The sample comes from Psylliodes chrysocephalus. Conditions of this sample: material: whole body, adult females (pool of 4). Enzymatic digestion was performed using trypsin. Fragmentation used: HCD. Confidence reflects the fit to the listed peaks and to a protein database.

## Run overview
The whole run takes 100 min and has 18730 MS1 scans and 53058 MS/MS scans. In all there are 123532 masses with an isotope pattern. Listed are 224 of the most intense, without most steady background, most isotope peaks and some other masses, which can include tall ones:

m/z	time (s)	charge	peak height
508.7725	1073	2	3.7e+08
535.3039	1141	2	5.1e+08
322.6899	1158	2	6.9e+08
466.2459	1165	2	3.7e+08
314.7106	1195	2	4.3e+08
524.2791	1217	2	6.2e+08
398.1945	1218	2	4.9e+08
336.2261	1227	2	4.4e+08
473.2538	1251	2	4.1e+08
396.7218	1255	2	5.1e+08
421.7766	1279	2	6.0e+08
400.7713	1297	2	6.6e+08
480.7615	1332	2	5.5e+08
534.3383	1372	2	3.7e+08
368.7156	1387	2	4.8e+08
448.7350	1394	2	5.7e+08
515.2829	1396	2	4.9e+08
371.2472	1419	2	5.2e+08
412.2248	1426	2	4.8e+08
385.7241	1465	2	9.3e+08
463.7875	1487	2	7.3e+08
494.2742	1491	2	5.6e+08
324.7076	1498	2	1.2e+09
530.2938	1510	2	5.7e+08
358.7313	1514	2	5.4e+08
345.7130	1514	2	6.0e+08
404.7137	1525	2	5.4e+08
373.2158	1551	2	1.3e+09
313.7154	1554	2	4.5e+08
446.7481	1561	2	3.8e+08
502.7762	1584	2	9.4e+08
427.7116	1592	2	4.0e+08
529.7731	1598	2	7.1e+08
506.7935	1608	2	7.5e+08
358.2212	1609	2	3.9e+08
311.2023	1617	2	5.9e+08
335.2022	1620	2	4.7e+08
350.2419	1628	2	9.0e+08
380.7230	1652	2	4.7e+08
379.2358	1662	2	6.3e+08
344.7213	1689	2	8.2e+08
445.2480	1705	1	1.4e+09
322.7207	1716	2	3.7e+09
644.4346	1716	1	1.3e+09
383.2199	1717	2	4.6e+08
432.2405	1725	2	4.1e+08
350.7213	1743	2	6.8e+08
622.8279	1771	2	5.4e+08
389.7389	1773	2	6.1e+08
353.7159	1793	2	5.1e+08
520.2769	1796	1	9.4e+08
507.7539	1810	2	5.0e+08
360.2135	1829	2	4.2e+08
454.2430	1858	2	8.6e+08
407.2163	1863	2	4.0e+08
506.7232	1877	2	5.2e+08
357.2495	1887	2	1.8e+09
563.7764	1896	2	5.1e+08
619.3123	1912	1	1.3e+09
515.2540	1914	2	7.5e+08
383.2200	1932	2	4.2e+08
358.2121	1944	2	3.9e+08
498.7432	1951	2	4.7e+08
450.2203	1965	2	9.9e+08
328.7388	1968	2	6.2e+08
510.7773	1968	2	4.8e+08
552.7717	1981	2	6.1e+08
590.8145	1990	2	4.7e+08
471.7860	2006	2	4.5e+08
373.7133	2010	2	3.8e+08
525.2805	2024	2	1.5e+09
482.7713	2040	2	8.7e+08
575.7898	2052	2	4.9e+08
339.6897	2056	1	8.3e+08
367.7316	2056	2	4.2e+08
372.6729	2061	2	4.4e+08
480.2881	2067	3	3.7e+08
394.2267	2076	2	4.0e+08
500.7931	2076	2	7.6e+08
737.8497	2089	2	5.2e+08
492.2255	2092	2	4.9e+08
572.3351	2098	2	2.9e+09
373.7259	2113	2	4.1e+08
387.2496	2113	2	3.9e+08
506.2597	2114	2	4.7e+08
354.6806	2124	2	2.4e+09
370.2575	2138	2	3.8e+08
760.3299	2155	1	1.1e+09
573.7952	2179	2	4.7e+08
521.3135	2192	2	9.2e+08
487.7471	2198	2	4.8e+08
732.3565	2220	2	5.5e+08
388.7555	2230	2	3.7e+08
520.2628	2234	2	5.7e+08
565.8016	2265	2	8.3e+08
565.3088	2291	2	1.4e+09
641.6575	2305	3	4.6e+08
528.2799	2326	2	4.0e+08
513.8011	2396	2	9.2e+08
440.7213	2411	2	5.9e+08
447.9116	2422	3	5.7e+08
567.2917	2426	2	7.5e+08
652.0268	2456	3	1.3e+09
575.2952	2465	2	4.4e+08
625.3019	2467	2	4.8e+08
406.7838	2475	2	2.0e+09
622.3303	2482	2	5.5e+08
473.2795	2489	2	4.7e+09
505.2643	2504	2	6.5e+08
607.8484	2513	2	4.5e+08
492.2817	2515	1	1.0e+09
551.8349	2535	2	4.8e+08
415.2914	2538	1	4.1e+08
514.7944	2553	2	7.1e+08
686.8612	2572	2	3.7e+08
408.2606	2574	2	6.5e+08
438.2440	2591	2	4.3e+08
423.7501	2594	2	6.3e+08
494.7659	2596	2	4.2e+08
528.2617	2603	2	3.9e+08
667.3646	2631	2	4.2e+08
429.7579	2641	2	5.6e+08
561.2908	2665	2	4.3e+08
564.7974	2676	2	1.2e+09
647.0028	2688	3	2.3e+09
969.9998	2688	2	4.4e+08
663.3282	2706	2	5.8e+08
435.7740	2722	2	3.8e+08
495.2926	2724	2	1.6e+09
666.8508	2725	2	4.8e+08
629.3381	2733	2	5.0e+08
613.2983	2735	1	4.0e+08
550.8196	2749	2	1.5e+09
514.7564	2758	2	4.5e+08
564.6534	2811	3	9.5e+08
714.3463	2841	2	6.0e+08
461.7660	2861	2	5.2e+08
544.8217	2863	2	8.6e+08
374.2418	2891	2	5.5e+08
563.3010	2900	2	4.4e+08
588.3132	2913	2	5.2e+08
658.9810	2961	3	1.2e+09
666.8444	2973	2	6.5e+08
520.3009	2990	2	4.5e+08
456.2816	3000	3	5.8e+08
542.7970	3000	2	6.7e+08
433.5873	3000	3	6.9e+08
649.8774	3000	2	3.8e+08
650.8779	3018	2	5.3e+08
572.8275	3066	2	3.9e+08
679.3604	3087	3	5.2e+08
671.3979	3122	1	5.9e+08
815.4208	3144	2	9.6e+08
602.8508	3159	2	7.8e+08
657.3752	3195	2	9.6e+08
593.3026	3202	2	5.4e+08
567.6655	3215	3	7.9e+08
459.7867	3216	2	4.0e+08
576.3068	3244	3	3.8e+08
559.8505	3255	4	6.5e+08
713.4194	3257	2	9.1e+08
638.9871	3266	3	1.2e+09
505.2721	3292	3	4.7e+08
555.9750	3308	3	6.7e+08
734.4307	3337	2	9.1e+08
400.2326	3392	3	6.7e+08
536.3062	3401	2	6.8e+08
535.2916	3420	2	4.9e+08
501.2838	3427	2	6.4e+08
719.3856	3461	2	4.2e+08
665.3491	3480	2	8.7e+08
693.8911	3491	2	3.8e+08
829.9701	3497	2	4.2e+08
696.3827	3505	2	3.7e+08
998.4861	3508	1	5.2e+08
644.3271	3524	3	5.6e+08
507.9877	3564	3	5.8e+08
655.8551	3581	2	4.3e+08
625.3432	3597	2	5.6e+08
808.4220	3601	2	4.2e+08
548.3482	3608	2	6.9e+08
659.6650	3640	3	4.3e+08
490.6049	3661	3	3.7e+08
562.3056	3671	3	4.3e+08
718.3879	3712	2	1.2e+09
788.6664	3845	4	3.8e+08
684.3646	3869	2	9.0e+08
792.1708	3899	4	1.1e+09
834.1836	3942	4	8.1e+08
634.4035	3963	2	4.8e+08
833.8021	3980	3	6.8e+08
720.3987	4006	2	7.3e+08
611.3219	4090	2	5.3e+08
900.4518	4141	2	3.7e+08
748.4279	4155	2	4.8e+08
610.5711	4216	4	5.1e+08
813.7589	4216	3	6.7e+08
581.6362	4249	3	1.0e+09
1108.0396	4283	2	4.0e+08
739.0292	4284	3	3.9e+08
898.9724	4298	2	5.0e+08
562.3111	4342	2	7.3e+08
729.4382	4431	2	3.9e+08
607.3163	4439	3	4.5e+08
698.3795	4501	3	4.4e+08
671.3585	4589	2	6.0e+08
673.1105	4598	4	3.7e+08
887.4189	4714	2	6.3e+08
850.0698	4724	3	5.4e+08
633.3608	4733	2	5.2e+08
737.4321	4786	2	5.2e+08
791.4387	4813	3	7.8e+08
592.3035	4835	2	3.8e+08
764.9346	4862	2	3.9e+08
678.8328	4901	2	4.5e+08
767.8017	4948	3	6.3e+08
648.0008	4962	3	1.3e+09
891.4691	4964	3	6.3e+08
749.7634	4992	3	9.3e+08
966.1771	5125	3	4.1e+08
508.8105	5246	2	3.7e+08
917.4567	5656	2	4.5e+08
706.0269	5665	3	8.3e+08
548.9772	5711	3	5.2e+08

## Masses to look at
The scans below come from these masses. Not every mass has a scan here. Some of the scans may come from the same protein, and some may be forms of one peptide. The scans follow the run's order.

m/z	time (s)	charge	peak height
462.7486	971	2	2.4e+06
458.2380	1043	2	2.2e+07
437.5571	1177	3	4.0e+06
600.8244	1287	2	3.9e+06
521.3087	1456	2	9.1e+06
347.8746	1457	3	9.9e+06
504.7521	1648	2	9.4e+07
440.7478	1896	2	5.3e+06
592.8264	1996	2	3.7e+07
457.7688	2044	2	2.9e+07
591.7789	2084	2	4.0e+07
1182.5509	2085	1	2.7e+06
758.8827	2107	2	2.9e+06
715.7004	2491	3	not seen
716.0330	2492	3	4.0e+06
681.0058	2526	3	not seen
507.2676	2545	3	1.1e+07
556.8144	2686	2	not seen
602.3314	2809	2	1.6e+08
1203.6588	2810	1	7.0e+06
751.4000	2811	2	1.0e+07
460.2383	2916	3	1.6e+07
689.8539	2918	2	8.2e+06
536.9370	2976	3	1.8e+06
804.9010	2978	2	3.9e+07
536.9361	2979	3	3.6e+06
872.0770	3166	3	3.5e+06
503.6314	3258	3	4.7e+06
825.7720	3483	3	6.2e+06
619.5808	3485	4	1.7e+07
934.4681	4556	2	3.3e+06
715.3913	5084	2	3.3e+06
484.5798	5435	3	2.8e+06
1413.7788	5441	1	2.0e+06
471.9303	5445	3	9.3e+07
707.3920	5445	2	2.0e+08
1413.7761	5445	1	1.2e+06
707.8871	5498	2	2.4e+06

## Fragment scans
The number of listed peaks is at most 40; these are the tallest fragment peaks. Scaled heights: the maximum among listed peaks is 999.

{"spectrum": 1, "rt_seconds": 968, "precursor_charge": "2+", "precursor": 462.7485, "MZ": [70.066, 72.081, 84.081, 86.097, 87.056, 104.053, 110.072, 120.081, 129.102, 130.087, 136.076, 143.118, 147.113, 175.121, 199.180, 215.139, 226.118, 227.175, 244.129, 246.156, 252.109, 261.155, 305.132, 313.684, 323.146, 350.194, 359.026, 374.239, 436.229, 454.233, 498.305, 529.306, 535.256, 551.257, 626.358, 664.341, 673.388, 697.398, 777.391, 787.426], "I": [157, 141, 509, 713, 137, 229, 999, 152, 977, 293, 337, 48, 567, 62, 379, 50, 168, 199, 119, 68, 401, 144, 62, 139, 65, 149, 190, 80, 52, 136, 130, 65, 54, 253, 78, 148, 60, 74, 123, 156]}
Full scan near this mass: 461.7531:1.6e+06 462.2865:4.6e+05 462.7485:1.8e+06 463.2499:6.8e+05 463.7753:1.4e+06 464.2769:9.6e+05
Identified fragments:
84.081 → Imm-K-NH3
86.097 → Imm-L/I
87.056 → Imm-N
110.072 → Imm-H
129.102 → y1-H2O
130.087 → y1-NH3
147.113 → y1
244.129 → y2-NH3
252.109 → b2
261.155 → y2
305.132 → b3-H2O
323.146 → b3
374.239 → y3
436.229 → b4
454.233 → p-NH3^2
551.257 → b5
664.341 → b6
673.388 → y6
787.426 → y7
ID: HNALDLNK
Certainty: 99%
Protein: Lipase domain-containing protein (PSYICH_LOCUS8696, A0A9P0GFC2)

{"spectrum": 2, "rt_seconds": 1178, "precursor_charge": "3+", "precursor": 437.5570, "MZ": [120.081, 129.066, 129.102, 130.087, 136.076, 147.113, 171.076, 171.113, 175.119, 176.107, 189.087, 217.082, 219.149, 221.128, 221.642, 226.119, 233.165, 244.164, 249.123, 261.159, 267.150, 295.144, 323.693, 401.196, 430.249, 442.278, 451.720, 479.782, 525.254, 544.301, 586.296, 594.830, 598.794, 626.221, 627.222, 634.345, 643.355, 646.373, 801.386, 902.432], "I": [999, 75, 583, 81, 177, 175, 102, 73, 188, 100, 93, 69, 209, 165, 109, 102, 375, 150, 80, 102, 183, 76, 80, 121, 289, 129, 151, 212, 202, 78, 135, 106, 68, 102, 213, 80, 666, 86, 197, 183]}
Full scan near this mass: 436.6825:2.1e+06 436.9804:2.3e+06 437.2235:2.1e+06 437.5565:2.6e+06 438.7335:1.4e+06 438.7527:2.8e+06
Identified fragments:
120.081 → Imm-F
129.102 → y1-H2O
130.087 → y1-NH3
147.113 → y1
233.165 → a2
261.159 → b2
401.196 → y7^2
451.720 → y8^2
525.254 → y9^2
586.296 → y5
598.794 → y10^2
801.386 → y7
902.432 → y8
ID: IFFTSQSHQSK isolated at M+1
Certainty: 99%
Protein: Lipase domain-containing protein (PSYICH_LOCUS8696, A0A9P0GFC2)

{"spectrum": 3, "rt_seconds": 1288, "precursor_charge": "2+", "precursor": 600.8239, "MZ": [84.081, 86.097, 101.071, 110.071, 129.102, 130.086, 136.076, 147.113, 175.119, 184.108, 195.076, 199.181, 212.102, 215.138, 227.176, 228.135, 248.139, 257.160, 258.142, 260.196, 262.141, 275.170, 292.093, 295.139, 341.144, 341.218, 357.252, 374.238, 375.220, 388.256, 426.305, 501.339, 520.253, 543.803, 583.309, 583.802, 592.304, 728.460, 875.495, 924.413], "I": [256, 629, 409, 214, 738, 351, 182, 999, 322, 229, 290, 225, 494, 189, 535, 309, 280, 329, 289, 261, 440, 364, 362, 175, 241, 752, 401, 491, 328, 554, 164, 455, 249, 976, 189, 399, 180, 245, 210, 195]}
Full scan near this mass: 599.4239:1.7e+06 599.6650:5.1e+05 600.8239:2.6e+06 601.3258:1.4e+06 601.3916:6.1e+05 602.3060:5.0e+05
Identified fragments:
84.081 → Imm-K-NH3
86.097 → Imm-L/I
101.071 → Imm-Q
129.102 → y1-H2O
130.086 → y1-NH3
147.113 → y1
184.108 → a2
195.076 → b2-NH3
199.181 → internal LL-CO
212.102 → b2
227.176 → internal LL
228.135 → internal QV
257.160 → y2-H2O
258.142 → y2-NH3
275.170 → y2
341.218 → internal QVL
388.256 → y3
501.339 → y4
543.803 → y9^2
592.304 → p-NH3^2
728.460 → y6
875.495 → y7
ID: NPNM(ox)QVLLQK
Certainty: 99%
Protein: Uncharacterized protein (PSYICH_LOCUS13462, A0A9P0GL72)

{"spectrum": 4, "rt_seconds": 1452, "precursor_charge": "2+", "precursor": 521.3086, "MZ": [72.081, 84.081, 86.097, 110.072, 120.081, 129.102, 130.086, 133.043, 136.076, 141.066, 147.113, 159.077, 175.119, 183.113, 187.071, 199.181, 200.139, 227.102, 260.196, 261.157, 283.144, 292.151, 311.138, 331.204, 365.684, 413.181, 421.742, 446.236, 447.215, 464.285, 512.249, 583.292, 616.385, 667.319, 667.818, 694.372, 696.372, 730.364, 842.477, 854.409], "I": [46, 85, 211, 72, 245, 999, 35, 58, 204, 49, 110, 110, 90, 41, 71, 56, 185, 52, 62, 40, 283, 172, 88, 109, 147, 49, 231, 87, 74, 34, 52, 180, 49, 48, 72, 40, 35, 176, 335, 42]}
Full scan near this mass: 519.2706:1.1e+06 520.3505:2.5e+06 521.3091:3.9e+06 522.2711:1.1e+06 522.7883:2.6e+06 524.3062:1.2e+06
Identified fragments:
72.081 → Imm-V
84.081 → Imm-K-NH3
86.097 → Imm-L/I
129.102 → y1-H2O
130.086 → y1-NH3
147.113 → y1
183.113 → b2-NH3
200.139 → b2
260.196 → y2
413.181 → internal PEW
421.742 → y7^2
512.249 → internal PEWV
583.292 → internal PEWVA
616.385 → y5
696.372 → internal PEWVAL
842.477 → y7
ID: AKPEWVALK
Certainty: 95%
Protein: Uncharacterized protein (PSYICH_LOCUS13462, A0A9P0GL72)

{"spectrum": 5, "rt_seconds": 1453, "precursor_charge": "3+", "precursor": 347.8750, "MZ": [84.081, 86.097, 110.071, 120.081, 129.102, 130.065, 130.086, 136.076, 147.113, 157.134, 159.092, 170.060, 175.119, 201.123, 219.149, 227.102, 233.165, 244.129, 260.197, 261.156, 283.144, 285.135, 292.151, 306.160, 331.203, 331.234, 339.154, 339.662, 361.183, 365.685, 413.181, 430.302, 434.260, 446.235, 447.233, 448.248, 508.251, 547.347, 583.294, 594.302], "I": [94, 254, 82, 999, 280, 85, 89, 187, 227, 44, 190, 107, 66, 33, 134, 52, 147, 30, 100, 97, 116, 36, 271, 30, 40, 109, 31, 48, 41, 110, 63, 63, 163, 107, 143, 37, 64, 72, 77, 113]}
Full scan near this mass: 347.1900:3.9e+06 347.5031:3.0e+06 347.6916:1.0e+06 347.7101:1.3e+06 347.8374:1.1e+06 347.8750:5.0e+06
Identified fragments:
84.081 → Imm-K-NH3
86.097 → Imm-L/I
129.102 → y1-H2O
130.086 → y1-NH3
147.113 → y1
159.092 → Imm-W
260.197 → y2
331.234 → y3
413.181 → internal PEW
430.302 → y4
594.302 → b5-H2O
ID: AKPEWVALK
Certainty: 99%
Protein: Uncharacterized protein (PSYICH_LOCUS13462, A0A9P0GL72)

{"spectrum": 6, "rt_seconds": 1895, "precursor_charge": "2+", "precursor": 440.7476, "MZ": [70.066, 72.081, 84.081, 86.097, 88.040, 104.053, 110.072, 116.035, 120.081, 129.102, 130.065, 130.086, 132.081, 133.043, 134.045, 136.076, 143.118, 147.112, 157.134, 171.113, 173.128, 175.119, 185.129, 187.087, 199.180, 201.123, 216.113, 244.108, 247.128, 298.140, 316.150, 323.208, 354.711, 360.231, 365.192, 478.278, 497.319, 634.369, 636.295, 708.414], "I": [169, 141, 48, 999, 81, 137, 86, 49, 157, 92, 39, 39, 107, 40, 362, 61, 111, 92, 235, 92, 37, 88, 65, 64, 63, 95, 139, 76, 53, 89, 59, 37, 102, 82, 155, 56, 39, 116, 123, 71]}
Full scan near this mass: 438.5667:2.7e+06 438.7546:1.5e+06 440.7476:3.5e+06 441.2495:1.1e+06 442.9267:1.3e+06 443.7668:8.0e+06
Identified fragments:
72.081 → Imm-V
86.097 → Imm-L/I
88.040 → Imm-D
110.072 → Imm-H
116.035 → y1-H2O
134.045 → y1
143.118 → internal GL-CO
171.113 → internal GL
247.128 → y2
365.192 → b3
478.278 → b4
634.369 → b6
ID: LNHIVGLD
Certainty: 70%
Alternatives: INHIVGLD (confidence 20%)
The sequence fits with Ile and with Leu.
Protein: Lipase domain-containing protein (PSYICH_LOCUS8696, A0A9P0GFC2)

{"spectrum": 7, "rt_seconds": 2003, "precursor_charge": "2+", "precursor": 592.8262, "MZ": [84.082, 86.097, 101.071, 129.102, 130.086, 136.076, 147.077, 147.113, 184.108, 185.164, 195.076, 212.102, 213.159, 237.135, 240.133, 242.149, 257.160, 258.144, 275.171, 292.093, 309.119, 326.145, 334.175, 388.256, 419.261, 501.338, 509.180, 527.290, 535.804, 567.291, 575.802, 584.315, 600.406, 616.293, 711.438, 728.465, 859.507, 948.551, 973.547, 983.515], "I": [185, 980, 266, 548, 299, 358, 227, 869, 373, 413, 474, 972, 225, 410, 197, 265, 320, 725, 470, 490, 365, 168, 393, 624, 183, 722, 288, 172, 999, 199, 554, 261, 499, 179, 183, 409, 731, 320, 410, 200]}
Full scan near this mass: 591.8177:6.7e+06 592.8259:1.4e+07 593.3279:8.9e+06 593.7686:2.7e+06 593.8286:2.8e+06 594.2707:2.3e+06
Relative to scan 3, this peptide measures about 16.00 Da lighter. Recurring here: that scan's b2, y1, y2, y3, y4 and y6. Moved by the same mass, divided by the ion's charge: that scan's y7 to 859.507, y9^2 to 535.804.
Identified fragments:
84.082 → Imm-K-NH3
86.097 → Imm-L/I
101.071 → Imm-Q
129.102 → y1-H2O
130.086 → y1-NH3
147.113 → y1
184.108 → a2
185.164 → internal VL-CO
195.076 → b2-NH3
212.102 → b2
213.159 → internal VL
242.149 → internal LQ
257.160 → y2-H2O
258.144 → y2-NH3
275.171 → y2
309.119 → b3-NH3
326.145 → b3
388.256 → y3
501.338 → y4
527.290 → y9-NH3^2
535.804 → y9^2
584.315 → p-NH3^2
600.406 → y5
711.438 → y6-NH3
728.465 → y6
859.507 → y7
973.547 → y8
ID: NPNMQVLLQK
Certainty: 99%
Protein: Uncharacterized protein (PSYICH_LOCUS13462, A0A9P0GL72)

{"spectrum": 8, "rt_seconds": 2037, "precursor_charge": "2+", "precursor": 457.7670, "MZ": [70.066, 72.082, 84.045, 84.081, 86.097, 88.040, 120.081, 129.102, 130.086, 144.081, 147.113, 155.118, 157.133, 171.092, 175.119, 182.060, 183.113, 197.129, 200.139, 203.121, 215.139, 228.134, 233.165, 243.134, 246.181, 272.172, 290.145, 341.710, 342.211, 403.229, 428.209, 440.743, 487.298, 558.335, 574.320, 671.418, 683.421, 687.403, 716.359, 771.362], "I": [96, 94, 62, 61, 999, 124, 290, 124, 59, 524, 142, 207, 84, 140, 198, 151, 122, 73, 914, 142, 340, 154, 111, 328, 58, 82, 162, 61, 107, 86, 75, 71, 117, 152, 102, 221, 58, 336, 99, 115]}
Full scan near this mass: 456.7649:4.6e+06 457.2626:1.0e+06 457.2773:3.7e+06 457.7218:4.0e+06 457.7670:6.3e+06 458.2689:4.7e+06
Identified fragments:
84.045 → Imm-E-H2O
84.081 → Imm-K-NH3
86.097 → Imm-L/I
129.102 → y1-H2O
130.086 → y1-NH3
147.113 → y1
200.139 → a2
228.134 → b2
574.320 → y5
687.403 → y6
ID: NILENALK
Certainty: 45%
Protein: Uncharacterized protein (PSYICH_LOCUS13462, A0A9P0GL72), if the peptide is right

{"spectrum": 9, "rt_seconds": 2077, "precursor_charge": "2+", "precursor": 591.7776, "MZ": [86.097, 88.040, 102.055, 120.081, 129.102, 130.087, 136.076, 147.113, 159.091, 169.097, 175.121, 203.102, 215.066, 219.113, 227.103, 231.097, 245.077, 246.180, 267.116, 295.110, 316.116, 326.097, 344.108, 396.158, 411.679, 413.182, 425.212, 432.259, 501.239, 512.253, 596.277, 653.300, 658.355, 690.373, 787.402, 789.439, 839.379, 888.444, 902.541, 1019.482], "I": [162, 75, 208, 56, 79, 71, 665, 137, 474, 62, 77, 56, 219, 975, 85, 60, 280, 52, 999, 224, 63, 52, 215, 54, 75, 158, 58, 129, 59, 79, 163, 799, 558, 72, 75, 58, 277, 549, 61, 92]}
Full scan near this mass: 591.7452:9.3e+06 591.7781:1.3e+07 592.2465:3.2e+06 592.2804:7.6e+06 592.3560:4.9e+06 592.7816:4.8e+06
Identified fragments:
102.055 → Imm-E
129.102 → y1-H2O
130.087 → y1-NH3
136.076 → Imm-Y
147.113 → y1
159.091 → Imm-W
203.102 → internal TE-CO
227.103 → internal EP
231.097 → internal TE
246.180 → y2
267.116 → a2
295.110 → b2
396.158 → b3
413.182 → internal PEW
432.259 → y3
501.239 → y8-H2O^2
512.253 → internal PEWV
658.355 → y5
787.402 → y6
888.444 → y7
1019.482 → y8
ID: YMTEPEWVK
Certainty: 99%
Protein: Uncharacterized protein (PSYICH_LOCUS13462, A0A9P0GL72)

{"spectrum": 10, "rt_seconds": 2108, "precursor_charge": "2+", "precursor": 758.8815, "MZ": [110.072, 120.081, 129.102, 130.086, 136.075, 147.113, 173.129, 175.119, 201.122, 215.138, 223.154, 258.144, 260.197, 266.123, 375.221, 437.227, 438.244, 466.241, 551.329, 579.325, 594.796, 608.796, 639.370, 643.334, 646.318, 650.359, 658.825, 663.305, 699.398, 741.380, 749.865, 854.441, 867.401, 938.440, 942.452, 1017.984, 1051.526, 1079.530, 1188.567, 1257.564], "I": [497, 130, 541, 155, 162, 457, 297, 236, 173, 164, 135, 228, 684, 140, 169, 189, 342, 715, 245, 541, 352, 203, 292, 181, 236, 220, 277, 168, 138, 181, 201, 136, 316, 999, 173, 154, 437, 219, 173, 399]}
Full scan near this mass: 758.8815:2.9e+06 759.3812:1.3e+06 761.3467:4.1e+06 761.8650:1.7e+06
Identified fragments:
110.072 → Imm-H
120.081 → Imm-F
129.102 → y1-H2O
130.086 → y1-NH3
147.113 → y1
173.129 → a2
201.122 → b2
258.144 → b3
260.197 → y2
266.123 → internal GAH
375.221 → y3
438.244 → a5
466.241 → b5
551.329 → a6
579.325 → b6
594.796 → y11^2
650.359 → b7
658.825 → y13^2
663.305 → y6
749.865 → p-H2O^2
854.441 → b9
867.401 → y8
938.440 → y9
1051.526 → y10
1188.567 → y11
1257.564 → b13
ID: SLGAHIAGFC(cam)GADLK
Certainty: 99%
Protein: Lipase domain-containing protein (PSYICH_LOCUS8696, A0A9P0GFC2)

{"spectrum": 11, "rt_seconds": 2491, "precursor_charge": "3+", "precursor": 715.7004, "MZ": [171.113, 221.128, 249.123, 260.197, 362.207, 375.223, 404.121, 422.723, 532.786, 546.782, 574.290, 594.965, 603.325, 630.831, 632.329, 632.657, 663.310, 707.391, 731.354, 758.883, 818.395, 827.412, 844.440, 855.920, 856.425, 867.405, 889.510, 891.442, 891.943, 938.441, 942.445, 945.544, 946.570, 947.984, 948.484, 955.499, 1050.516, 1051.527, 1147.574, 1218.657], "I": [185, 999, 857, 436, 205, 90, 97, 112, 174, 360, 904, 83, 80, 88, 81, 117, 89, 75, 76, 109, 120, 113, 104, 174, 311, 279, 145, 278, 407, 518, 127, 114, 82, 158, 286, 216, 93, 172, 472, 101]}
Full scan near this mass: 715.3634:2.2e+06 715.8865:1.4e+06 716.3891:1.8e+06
Identified fragments:
171.113 → internal LG
221.128 → a2
249.123 → b2
260.197 → y2
362.207 → b3
375.223 → y3
404.121 → internal C(cam)GAD
546.782 → b11^2
603.325 → b12^2
632.329 → y19^3
663.310 → y6
758.883 → y15^2
827.412 → y16^2
855.920 → y17^2
856.425 → y17^2 M+1
867.405 → y8
891.442 → y18^2
891.943 → y18^2 M+1
938.441 → y9
942.445 → b19^2
947.984 → y19^2
948.484 → y19^2 M+1
955.499 → b10
1051.527 → y10
ID: TFIAGHSLGAHIAGFC(cam)GADLK isolated at M+2
Certainty: 99%
Protein: Lipase domain-containing protein (PSYICH_LOCUS8696, A0A9P0GFC2)

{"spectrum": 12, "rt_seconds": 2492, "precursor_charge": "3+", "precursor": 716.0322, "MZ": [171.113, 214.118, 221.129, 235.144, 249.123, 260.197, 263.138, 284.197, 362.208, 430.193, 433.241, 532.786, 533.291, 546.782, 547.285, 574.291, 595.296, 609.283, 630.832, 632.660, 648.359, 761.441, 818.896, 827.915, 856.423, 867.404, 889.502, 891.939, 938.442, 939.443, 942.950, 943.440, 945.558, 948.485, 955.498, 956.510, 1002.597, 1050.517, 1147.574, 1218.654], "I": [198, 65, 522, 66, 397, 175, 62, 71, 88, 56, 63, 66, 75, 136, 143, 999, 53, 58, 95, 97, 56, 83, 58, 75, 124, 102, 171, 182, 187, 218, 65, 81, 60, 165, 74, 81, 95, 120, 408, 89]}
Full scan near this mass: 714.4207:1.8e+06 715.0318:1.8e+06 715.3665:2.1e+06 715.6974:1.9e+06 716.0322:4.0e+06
Identified fragments:
221.129 → a2
249.123 → b2
260.197 → y2
362.208 → b3
433.241 → b4
546.782 → b11^2
547.285 → b11^2 M+1
818.896 → y16-NH3^2
867.404 → y8
938.442 → y9
939.443 → y9 M+1
955.498 → b10
ID: TFIAGHSLGAHIAGFC(cam)GADLK isolated at M+3
Certainty: 90%
Protein: Lipase domain-containing protein (PSYICH_LOCUS8696, A0A9P0GFC2)

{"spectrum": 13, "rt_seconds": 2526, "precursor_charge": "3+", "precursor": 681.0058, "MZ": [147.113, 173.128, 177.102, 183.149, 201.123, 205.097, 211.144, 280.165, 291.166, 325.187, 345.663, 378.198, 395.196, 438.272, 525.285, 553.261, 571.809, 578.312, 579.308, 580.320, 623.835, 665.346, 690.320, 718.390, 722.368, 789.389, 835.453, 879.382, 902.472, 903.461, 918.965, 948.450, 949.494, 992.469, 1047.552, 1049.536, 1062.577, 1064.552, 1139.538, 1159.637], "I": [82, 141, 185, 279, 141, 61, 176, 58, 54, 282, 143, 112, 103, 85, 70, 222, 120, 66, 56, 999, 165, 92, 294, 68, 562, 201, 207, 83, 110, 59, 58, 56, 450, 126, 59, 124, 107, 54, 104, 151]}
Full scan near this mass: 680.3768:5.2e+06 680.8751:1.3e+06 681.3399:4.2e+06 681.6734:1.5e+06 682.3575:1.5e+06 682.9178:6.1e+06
Identified fragments:
147.113 → y1
177.102 → a2
205.097 → b2
345.663 → y6^2
395.196 → y7^2
553.261 → y5
690.320 → y6
789.389 → y7
879.382 → b8
902.472 → y8
918.965 → y16^2
992.469 → b9
1049.536 → y9
1139.538 → b10
ID: GFSNEKDTIFIVHGFSDK
Certainty: 90%
Protein: Lipase domain-containing protein (PSYICH_LOCUS8696, A0A9P0GFC2)

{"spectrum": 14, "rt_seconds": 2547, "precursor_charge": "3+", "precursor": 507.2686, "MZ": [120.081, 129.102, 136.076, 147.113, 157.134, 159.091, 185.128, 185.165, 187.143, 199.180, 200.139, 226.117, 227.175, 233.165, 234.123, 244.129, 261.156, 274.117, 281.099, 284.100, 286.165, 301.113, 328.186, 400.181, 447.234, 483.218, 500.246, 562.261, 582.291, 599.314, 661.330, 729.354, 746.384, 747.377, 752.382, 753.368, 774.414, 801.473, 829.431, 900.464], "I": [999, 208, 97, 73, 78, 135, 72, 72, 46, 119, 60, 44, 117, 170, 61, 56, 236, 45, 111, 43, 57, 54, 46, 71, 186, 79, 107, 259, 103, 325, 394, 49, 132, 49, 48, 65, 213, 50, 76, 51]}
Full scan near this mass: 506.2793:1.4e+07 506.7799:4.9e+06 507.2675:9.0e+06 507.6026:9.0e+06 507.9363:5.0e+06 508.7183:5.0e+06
Identified fragments:
120.081 → Imm-F
129.102 → y1-H2O
147.113 → y1
159.091 → Imm-W
200.139 → b2
244.129 → y2-NH3
261.156 → y2
301.113 → internal DAN
328.186 → internal IVD
400.181 → internal DANV
447.234 → y3
483.218 → b5-NH3
500.246 → b5
562.261 → y4
582.291 → b6-NH3
599.314 → b6
661.330 → y5
729.354 → b7-NH3
746.384 → b7
774.414 → y6
ID: AKDANVFIVDWNK
Certainty: 99%
Protein: Lipase domain-containing protein (PSYICH_LOCUS8696, A0A9P0GFC2)

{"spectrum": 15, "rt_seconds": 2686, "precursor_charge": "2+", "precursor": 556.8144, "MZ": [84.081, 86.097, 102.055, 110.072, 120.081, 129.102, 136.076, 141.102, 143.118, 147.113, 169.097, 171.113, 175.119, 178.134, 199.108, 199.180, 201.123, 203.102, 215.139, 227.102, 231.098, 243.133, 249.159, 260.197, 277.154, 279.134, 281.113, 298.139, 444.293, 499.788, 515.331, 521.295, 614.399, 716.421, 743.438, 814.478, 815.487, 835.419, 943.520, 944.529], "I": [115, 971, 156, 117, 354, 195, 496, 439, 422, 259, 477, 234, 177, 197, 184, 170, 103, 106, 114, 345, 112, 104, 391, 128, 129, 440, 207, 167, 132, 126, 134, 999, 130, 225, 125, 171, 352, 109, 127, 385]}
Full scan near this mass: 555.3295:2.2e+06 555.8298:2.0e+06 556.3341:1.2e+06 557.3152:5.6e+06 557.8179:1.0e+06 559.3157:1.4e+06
Identified fragments:
84.081 → Imm-K-NH3
86.097 → Imm-L/I
102.055 → Imm-E
129.102 → y1-H2O
141.102 → a2
147.113 → y1
169.097 → b2
199.108 → internal PE-CO
215.139 → internal EL-CO
227.102 → internal PE
243.133 → internal EL
260.197 → y2
298.139 → b3
521.295 → y9^2
716.421 → y6
815.487 → y7
835.419 → b8-H2O
944.529 → y8
ID: APEVDVELLK
Certainty: 99%
Protein: Uncharacterized protein (PSYICH_LOCUS13462, A0A9P0GL72)
Another precursor seems to contribute: GIEAEVINLR/2 at m/z 557.32, with b2 171.113, y1 175.119, y4 515.331, y5 614.399, y6 743.438, y7 814.478, y8 943.520

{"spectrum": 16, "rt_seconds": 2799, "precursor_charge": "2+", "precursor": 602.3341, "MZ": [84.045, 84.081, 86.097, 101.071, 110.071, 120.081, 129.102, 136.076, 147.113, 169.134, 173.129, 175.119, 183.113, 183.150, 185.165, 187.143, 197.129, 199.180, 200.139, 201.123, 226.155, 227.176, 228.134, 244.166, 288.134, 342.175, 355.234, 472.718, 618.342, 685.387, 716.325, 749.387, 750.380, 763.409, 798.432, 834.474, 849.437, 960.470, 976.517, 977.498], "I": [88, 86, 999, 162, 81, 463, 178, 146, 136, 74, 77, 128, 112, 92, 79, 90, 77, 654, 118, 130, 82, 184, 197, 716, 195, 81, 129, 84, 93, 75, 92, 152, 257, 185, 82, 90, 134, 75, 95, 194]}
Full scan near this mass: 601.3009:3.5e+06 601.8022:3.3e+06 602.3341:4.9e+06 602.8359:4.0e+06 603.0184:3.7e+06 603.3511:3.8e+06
Identified fragments:
84.045 → Imm-Q-NH3
84.081 → Imm-K-NH3
86.097 → Imm-L/I
101.071 → Imm-Q
129.102 → y1-H2O
136.076 → Imm-Y
147.113 → y1
199.180 → a2
200.139 → internal QV-CO
226.155 → y2-H2O
227.176 → b2
228.134 → internal QV
244.166 → y2
355.234 → b3
849.437 → y7
960.470 → y8-NH3
977.498 → y8
ID: LIQVDLYDPK
Certainty: 99%
Protein: Lipase domain-containing protein (PSYICH_LOCUS8696, A0A9P0GFC2)

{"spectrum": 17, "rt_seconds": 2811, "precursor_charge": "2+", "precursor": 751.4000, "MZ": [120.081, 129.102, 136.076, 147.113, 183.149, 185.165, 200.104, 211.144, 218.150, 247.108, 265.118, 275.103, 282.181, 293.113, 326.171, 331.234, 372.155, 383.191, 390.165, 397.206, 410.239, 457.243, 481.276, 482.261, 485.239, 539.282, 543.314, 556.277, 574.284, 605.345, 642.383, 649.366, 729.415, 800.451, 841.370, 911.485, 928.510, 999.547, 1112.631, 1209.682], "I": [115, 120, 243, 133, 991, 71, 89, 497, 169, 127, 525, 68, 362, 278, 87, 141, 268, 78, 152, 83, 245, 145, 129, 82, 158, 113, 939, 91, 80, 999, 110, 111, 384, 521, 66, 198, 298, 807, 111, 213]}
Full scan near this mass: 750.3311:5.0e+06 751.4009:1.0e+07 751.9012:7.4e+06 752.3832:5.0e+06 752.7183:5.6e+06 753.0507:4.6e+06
Identified fragments:
129.102 → y1-H2O
136.076 → Imm-Y
147.113 → y1
183.149 → internal PI-CO
200.104 → internal AQ
211.144 → internal PI
218.150 → y2
265.118 → a2
275.103 → b2-H2O
282.181 → internal PIA
293.113 → b2
326.171 → internal PDI
331.234 → y3
372.155 → b3-H2O
390.165 → b3
397.206 → internal PDIA
410.239 → internal PIAQ
481.276 → internal PIAQA
485.239 → b4-H2O
543.314 → y5
556.277 → b5-H2O
574.284 → b5
605.345 → y12^2
642.383 → y6
729.415 → y7
800.451 → y8
911.485 → y9-NH3
928.510 → y9
999.547 → y10
1112.631 → y11
1209.682 → y12
ID: EYPIAQASVPDIAK
Certainty: 99%
Protein: Lipase domain-containing protein (PSYICH_LOCUS8696, A0A9P0GFC2)

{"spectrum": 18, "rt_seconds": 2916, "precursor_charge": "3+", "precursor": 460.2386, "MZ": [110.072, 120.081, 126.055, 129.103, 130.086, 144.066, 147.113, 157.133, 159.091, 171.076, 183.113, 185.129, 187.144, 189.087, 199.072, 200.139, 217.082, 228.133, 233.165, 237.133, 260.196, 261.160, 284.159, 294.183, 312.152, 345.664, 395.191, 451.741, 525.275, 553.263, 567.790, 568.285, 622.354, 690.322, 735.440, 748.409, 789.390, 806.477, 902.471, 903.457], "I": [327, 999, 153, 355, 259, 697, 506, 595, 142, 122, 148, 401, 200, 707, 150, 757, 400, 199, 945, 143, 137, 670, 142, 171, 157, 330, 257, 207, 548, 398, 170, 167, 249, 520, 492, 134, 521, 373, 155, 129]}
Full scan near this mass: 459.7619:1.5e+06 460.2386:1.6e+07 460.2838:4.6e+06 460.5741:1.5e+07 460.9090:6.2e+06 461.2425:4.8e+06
Compared with scan 13, the neutral mass is about 662.30 Da lighter. Shared peaks include that scan's y1, y5, y6, y6^2, y7 and y8. Moved by the same mass: scan 13's b8 to 217.082 (b2 here).
Identified fragments:
110.072 → Imm-H
120.081 → Imm-F
129.103 → y1-H2O
130.086 → y1-NH3
147.113 → y1
189.087 → a2
199.072 → b2-H2O
217.082 → b2
233.165 → internal IF-CO
237.133 → internal VH
261.160 → internal IF
312.152 → b3-H2O
345.664 → y6^2
451.741 → y8^2
525.275 → y9^2
553.263 → y5
690.322 → y6
789.390 → y7
902.471 → y8
ID: DTIFIVHGFSDK
Certainty: 99%
Protein: Lipase domain-containing protein (PSYICH_LOCUS8696, A0A9P0GFC2)

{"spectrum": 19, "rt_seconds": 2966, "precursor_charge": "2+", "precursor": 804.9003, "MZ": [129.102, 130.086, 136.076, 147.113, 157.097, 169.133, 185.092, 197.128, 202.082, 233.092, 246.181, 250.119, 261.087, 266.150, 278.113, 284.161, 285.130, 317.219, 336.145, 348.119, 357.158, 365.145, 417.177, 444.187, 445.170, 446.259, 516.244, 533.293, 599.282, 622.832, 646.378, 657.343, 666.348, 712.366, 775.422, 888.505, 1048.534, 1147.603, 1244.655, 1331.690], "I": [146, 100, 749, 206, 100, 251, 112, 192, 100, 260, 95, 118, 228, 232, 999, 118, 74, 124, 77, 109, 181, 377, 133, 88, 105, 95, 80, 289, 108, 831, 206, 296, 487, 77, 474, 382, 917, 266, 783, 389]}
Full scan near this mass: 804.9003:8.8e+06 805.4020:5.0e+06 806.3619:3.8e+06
Identified fragments:
129.102 → y1-H2O
130.086 → y1-NH3
136.076 → Imm-Y
147.113 → y1
157.097 → internal SP-CO
169.133 → internal PV-CO
185.092 → internal SP
197.128 → internal PV
202.082 → internal NS
246.181 → y2
250.119 → a2
261.087 → b2-NH3
266.150 → internal SPV-H2O
278.113 → b2
284.161 → internal SPV
317.219 → y3
348.119 → b3-NH3
357.158 → internal PVC(cam)
365.145 → b3
444.187 → b4-H2O
445.170 → b4-NH3
446.259 → y4
533.293 → y5
599.282 → internal PVC(cam)IE
622.832 → y11^2
646.378 → y6
657.343 → y12-H2O^2
666.348 → y12^2
712.366 → internal PVC(cam)IEI
775.422 → y7
888.505 → y8
1048.534 → y9
1147.603 → y10
1244.655 → y11
1331.690 → y12
ID: YNSPVC(cam)IEISEAVK
Certainty: 99%
Protein: Lipase domain-containing protein (PSYICH_LOCUS8696, A0A9P0GFC2)

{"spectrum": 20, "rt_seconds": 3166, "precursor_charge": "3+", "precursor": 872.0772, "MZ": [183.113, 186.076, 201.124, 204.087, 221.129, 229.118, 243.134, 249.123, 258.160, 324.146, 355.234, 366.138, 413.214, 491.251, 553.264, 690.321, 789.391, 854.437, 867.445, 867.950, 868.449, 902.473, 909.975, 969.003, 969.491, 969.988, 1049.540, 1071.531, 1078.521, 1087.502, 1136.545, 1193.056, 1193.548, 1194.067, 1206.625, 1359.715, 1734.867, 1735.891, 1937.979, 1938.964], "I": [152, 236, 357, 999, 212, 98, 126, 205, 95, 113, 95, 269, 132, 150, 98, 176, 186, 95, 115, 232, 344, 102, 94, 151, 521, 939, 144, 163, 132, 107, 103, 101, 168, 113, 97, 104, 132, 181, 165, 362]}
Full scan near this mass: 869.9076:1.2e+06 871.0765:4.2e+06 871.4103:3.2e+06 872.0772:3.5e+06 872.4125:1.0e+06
Identified fragments:
201.124 → a2
229.118 → b2
553.264 → y5
690.321 → y6
789.391 → y7
902.473 → y8
1049.540 → y9
1078.521 → y19^2
1193.056 → y21^2
1193.548 → y21^2 M+1
ID: EVNDN(deam)GFSNEKDTIFIVHGFSDK isolated at M+1
Certainty: 75%
Alternatives: EVNDNGFSN(deam)EKDTIFIVHGFSDK isolated at M+1 (confidence 10%)
Protein: Lipase domain-containing protein (PSYICH_LOCUS8696, A0A9P0GFC2)

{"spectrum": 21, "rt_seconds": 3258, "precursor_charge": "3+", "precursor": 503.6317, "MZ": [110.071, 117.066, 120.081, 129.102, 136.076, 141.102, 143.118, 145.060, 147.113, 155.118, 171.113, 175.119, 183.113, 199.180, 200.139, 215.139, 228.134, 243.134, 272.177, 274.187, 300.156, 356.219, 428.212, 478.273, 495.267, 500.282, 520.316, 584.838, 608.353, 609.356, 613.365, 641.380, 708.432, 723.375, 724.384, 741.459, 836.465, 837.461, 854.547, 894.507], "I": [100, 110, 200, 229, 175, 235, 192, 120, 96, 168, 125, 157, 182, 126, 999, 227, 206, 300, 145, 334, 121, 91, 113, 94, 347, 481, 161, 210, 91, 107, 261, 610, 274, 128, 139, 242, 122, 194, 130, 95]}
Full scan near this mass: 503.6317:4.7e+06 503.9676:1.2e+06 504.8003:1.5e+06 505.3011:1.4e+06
Identified fragments:
175.119 → y1
200.139 → a2
215.139 → internal LE-CO
228.134 → b2
243.134 → internal LE
274.187 → y2
356.219 → internal ILE
428.212 → internal LENA
500.282 → y4
520.316 → y9^2
584.838 → y10^2
613.365 → y5
641.380 → y11^2
741.459 → y6
854.547 → y7
ID: NILENALKLPEVR
Certainty: 99%
Protein: Uncharacterized protein (PSYICH_LOCUS13462, A0A9P0GL72)

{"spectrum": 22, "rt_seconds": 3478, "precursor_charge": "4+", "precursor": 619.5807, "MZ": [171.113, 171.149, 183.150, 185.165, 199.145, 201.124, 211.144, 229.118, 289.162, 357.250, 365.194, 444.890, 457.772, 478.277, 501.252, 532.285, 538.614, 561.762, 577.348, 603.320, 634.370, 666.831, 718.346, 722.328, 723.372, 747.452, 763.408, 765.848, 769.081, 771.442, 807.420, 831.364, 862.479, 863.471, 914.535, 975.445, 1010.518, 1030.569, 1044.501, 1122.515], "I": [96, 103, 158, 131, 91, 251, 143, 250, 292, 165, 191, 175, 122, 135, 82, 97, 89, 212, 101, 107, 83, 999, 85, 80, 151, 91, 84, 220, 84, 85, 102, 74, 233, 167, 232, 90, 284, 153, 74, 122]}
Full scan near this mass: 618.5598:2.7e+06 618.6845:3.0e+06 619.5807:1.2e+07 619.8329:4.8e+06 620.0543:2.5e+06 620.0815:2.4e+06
Identified fragments:
171.113 → internal GL
183.150 → internal LP-CO
201.124 → internal LD-CO
211.144 → internal LP
229.118 → internal LD
289.162 → y2
365.194 → b3
444.890 → y11^3
478.277 → b4
532.285 → y4
538.614 → y14^3
561.762 → y9^2
577.348 → b5
634.370 → b6
666.831 → y11^2
718.346 → y6
723.372 → y12^2
747.452 → b7
807.420 → y14^2
862.479 → b8
975.445 → y8
1030.569 → b10
1122.515 → y9
ID: LNHIVGLDPALPLFEQADKDNR
Certainty: 99%
Protein: Lipase domain-containing protein (PSYICH_LOCUS8696, A0A9P0GFC2)

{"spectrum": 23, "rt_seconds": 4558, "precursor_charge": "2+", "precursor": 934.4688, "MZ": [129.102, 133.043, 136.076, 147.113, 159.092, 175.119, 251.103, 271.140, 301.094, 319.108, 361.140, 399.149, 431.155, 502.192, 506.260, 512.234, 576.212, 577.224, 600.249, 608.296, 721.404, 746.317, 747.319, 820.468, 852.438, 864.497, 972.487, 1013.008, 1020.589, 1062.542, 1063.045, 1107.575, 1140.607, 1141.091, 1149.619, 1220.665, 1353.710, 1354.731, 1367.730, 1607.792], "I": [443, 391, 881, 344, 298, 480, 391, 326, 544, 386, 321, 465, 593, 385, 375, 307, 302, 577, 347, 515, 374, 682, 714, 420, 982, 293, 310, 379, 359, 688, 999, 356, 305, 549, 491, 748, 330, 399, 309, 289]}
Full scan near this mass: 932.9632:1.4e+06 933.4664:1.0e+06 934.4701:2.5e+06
Identified fragments:
136.076 → Imm-Y
175.119 → y1
251.103 → b2
721.404 → y7
820.468 → y8
1020.589 → y10
1149.619 → y11
1220.665 → y12
1367.730 → y13
ID: SYSYFAESIVTGGFLAR
Certainty: 95%
Protein: Lipase domain-containing protein (PSYICH_LOCUS8696, A0A9P0GFC2)

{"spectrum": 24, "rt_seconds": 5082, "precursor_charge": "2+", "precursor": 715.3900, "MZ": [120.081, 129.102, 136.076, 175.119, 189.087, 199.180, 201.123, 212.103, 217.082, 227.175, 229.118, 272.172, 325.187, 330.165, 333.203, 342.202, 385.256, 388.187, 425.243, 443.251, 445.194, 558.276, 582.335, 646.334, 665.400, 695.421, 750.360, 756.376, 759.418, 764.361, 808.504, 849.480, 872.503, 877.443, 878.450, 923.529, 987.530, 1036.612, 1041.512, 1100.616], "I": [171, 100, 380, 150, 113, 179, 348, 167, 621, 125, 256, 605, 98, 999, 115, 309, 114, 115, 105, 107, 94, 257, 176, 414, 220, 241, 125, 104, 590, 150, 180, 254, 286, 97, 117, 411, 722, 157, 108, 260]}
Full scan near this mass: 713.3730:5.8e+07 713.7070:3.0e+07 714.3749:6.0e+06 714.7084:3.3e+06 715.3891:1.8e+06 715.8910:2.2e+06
Identified fragments:
175.119 → y1
189.087 → a2
199.180 → internal LL-CO
201.123 → internal DL-CO
217.082 → b2
227.175 → internal LL
229.118 → internal DL
272.172 → y2
330.165 → b3
342.202 → internal DLL
385.256 → y3
425.243 → b4-H2O
443.251 → b4
558.276 → b5
582.335 → y5-CH4SO
646.334 → y5
695.421 → y6-CH4SO
759.418 → y6
808.504 → y7-CH4SO
872.503 → y7
923.529 → y8-CH4SO
987.530 → y8
1036.612 → y9-CH4SO
1100.616 → y9
ID: TDLLDILNM(ox)IPR
Certainty: 99%
Protein: Uncharacterized protein (PSYICH_LOCUS13462, A0A9P0GL72)

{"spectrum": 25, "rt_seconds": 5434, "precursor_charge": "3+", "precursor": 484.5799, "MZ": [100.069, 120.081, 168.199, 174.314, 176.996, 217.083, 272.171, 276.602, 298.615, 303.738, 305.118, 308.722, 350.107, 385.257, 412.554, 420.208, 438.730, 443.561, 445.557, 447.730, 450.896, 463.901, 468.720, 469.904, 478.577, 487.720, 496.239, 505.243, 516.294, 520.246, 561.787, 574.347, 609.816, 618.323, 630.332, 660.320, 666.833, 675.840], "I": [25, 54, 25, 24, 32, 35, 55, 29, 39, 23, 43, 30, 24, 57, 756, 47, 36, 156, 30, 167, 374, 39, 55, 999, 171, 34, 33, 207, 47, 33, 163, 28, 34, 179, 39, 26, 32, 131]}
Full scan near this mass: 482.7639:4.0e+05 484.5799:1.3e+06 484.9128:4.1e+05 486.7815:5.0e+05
Compared with scan 24, the neutral mass is about 21.95 Da heavier. The peaks in common include that scan's b2, y2 and y3.
Identified fragments:
217.083 → b2
272.171 → y2
385.257 → y3
412.554 → y10^3
450.896 → y11^3
478.577 → p-H2O^3
496.239 → y8-H2O^2
505.243 → y8^2
516.294 → y4
561.787 → y9^2
609.816 → y10-NH3^2
618.323 → y10^2
630.332 → y5
666.833 → y11-H2O^2
675.840 → y11^2
ID: TDLLDILNMIPR with a calcium ion in place of two protons (+37.947 Da); the site is not settled
Certainty: 90%
Protein: Uncharacterized protein (PSYICH_LOCUS13462, A0A9P0GL72)

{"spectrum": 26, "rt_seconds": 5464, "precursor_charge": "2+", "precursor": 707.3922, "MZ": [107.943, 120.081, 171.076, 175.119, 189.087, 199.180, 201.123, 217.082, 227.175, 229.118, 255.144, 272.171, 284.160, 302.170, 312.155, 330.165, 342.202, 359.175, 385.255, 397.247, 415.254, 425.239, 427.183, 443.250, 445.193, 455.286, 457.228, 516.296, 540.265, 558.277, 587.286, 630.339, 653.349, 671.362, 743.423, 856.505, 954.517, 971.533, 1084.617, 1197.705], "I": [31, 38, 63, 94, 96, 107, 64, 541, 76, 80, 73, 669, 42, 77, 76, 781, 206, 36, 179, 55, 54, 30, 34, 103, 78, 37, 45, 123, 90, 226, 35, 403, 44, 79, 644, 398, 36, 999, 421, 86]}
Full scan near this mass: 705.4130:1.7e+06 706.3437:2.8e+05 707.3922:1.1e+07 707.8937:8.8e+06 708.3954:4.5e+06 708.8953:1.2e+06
Compared with scan 24, the neutral mass is about 16.00 Da lighter. The peaks in common include scan 24's b2, b3, b4, b5, y1, y2 and y3. Shifted by that mass: that scan's y5 to 630.339, y6 to 743.423, y7 to 856.505, y8 to 971.533, y9 to 1084.617.
Identified fragments:
175.119 → y1
189.087 → a2
199.180 → internal LL-CO
201.123 → internal DL-CO
217.082 → b2
227.175 → internal LL
229.118 → internal DL
255.144 → y2-NH3
272.171 → y2
302.170 → a3
312.155 → b3-H2O
330.165 → b3
342.202 → internal DLL
359.175 → internal LNM
385.255 → y3
415.254 → a4
425.239 → b4-H2O
443.250 → b4
455.286 → internal LLDI
457.228 → internal DLLD
516.296 → y4
540.265 → b5-H2O
558.277 → b5
630.339 → y5
653.349 → b6-H2O
671.362 → b6
743.423 → y6
856.505 → y7
971.533 → y8
1084.617 → y9
1197.705 → y10
ID: TDLLDILNMIPR
Certainty: 99%
Protein: Uncharacterized protein (PSYICH_LOCUS13462, A0A9P0GL72)

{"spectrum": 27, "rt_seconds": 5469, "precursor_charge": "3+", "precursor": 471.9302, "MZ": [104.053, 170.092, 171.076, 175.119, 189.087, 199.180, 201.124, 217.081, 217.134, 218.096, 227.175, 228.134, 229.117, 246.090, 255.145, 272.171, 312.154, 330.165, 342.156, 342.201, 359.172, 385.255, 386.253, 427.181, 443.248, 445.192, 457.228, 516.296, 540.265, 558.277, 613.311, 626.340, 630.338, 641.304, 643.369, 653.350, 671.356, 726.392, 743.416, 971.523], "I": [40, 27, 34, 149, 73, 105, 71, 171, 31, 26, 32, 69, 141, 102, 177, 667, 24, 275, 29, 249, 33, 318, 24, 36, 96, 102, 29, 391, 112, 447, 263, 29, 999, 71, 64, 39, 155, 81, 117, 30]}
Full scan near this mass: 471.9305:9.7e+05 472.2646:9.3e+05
Same neutral mass as scan 26, in a different charge state and at about the same time. Shared peaks include scan 26's b5, b6, y1, y2, y3, y4, y5 and y6.
Identified fragments:
104.053 → Imm-M
175.119 → y1
189.087 → a2
199.180 → internal LL-CO
201.124 → internal DL-CO
217.081 → b2
218.096 → internal NM-CO
227.175 → internal LL
228.134 → internal LN
229.117 → internal DL
246.090 → internal NM
255.145 → y2-NH3
272.171 → y2
312.154 → b3-H2O
330.165 → b3
342.201 → internal DLL
359.172 → internal LNM
385.255 → y3
443.248 → b4
457.228 → internal DLLD
516.296 → y4
540.265 → b5-H2O
558.277 → b5
613.311 → y5-NH3
630.338 → y5
643.369 → a6
653.350 → b6-H2O
671.356 → b6
726.392 → y6-NH3
743.416 → y6
ID: TDLLDILNMIPR
Certainty: 99%
Protein: Uncharacterized protein (PSYICH_LOCUS13462, A0A9P0GL72)

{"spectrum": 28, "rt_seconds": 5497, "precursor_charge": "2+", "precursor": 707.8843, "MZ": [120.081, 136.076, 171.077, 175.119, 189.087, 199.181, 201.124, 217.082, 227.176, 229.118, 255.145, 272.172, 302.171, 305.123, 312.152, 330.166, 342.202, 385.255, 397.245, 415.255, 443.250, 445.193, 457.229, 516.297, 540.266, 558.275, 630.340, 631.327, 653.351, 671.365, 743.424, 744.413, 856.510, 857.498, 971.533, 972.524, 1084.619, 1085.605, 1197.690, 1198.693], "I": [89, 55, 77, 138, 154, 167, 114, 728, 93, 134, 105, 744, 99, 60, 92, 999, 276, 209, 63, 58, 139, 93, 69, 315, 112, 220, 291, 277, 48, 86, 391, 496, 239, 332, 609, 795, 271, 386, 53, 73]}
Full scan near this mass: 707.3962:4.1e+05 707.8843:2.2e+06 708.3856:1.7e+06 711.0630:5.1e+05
Relative to scan 26, this peptide measures about 0.98 Da heavier. Recurring here: that scan's b3, b4, b5, b6, y1, y2, y3 and y4. Moved by the same mass: scan 26's y5 to 631.327, y6 to 744.413, y7 to 857.498, y8 to 972.524, y9 to 1085.605.
Identified fragments:
175.119 → y1
189.087 → a2
199.181 → internal LL-CO
201.124 → internal DL-CO
217.082 → b2
227.176 → internal LL
229.118 → internal DL
255.145 → y2-NH3
272.172 → y2
302.171 → a3
312.152 → b3-H2O
330.166 → b3
342.202 → internal DLL
385.255 → y3
415.255 → a4
443.250 → b4
457.229 → internal DLLD
516.297 → y4
540.266 → b5-H2O
558.275 → b5
631.327 → y5
653.351 → b6-H2O
671.365 → b6
744.413 → y6
857.498 → y7
972.524 → y8
1085.605 → y9
1198.693 → y10
ID: TDLLDILN(deam)MIPR
Certainty: 95%
Protein: Uncharacterized protein (PSYICH_LOCUS13462, A0A9P0GL72)

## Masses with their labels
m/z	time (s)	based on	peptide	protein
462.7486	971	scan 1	HNALDLNK	Lipase domain-containing protein (A0A9P0GFC2)
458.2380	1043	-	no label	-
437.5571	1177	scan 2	IFFTSQSHQSK isolated at M+1	Lipase domain-containing protein (A0A9P0GFC2)
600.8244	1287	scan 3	NPNM(ox)QVLLQK	Uncharacterized protein (A0A9P0GL72)
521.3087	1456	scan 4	AKPEWVALK	Uncharacterized protein (A0A9P0GL72)
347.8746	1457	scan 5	AKPEWVALK	Uncharacterized protein (A0A9P0GL72)
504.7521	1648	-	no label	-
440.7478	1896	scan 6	LNHIVGLD (I or L uncertain)	Lipase domain-containing protein (A0A9P0GFC2)
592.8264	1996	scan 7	NPNMQVLLQK	Uncharacterized protein (A0A9P0GL72)
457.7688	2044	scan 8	NILENALK (only a guess)	Uncharacterized protein (A0A9P0GL72), if the peptide is right
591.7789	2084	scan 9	YMTEPEWVK	Uncharacterized protein (A0A9P0GL72)
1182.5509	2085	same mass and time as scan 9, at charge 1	YMTEPEWVK	Uncharacterized protein (A0A9P0GL72)
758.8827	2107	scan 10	SLGAHIAGFC(cam)GADLK	Lipase domain-containing protein (A0A9P0GFC2)
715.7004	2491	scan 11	TFIAGHSLGAHIAGFC(cam)GADLK isolated at M+2	Lipase domain-containing protein (A0A9P0GFC2)
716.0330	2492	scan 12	TFIAGHSLGAHIAGFC(cam)GADLK isolated at M+3	Lipase domain-containing protein (A0A9P0GFC2)
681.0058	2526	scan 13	GFSNEKDTIFIVHGFSDK	Lipase domain-containing protein (A0A9P0GFC2)
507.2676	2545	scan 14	AKDANVFIVDWNK	Lipase domain-containing protein (A0A9P0GFC2)
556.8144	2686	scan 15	APEVDVELLK	Uncharacterized protein (A0A9P0GL72)
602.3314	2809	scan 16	LIQVDLYDPK	Lipase domain-containing protein (A0A9P0GFC2)
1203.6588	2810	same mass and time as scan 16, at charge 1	LIQVDLYDPK	Lipase domain-containing protein (A0A9P0GFC2)
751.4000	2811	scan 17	EYPIAQASVPDIAK	Lipase domain-containing protein (A0A9P0GFC2)
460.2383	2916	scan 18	DTIFIVHGFSDK	Lipase domain-containing protein (A0A9P0GFC2)
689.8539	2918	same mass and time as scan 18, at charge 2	DTIFIVHGFSDK	Lipase domain-containing protein (A0A9P0GFC2)
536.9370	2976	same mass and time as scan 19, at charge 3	YNSPVC(cam)IEISEAVK	Lipase domain-containing protein (A0A9P0GFC2)
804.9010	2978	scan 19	YNSPVC(cam)IEISEAVK	Lipase domain-containing protein (A0A9P0GFC2)
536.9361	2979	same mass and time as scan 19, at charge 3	YNSPVC(cam)IEISEAVK	Lipase domain-containing protein (A0A9P0GFC2)
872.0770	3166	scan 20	EVNDN(deam)GFSNEKDTIFIVHGFSDK isolated at M+1 (uncertain)	Lipase domain-containing protein (A0A9P0GFC2)
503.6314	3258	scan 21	NILENALKLPEVR	Uncharacterized protein (A0A9P0GL72)
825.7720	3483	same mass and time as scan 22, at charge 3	LNHIVGLDPALPLFEQADKDNR	Lipase domain-containing protein (A0A9P0GFC2)
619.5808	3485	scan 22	LNHIVGLDPALPLFEQADKDNR	Lipase domain-containing protein (A0A9P0GFC2)
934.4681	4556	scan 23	SYSYFAESIVTGGFLAR	Lipase domain-containing protein (A0A9P0GFC2)
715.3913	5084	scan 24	TDLLDILNM(ox)IPR	Uncharacterized protein (A0A9P0GL72)
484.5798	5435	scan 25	TDLLDILNMIPR, carrying a calcium ion in place of two protons (+37.947 Da) at an undetermined site	Uncharacterized protein (A0A9P0GL72)
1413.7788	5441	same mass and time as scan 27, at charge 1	TDLLDILNMIPR	Uncharacterized protein (A0A9P0GL72)
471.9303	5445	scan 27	TDLLDILNMIPR	Uncharacterized protein (A0A9P0GL72)
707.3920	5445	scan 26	TDLLDILNMIPR	Uncharacterized protein (A0A9P0GL72)
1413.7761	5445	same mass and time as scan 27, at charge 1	TDLLDILNMIPR	Uncharacterized protein (A0A9P0GL72)
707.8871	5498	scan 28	TDLLDILN(deam)MIPR	Uncharacterized protein (A0A9P0GL72)

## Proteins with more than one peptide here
- Scans 1, 2, 6, 10, 11, 12, 13, 14, 16, 17, 18, 19, 20, 22 and 23: 14 peptides of Lipase domain-containing protein (PSYICH_LOCUS8696, A0A9P0GFC2). These scans cover residues 33-90, 92-104, 109-122, 134-162, 165-186 and 240-256 of its 303 residues.
- Scans 3, 4, 5, 7, 9, 15, 21, 24, 25, 26, 27 and 28: 6 peptides of Uncharacterized protein (PSYICH_LOCUS13462, A0A9P0GL72). These scans cover residues 32-53, 76-84, 91-99, 164-173 and 181-193 of its 224 residues. Scan 8 may belong here too.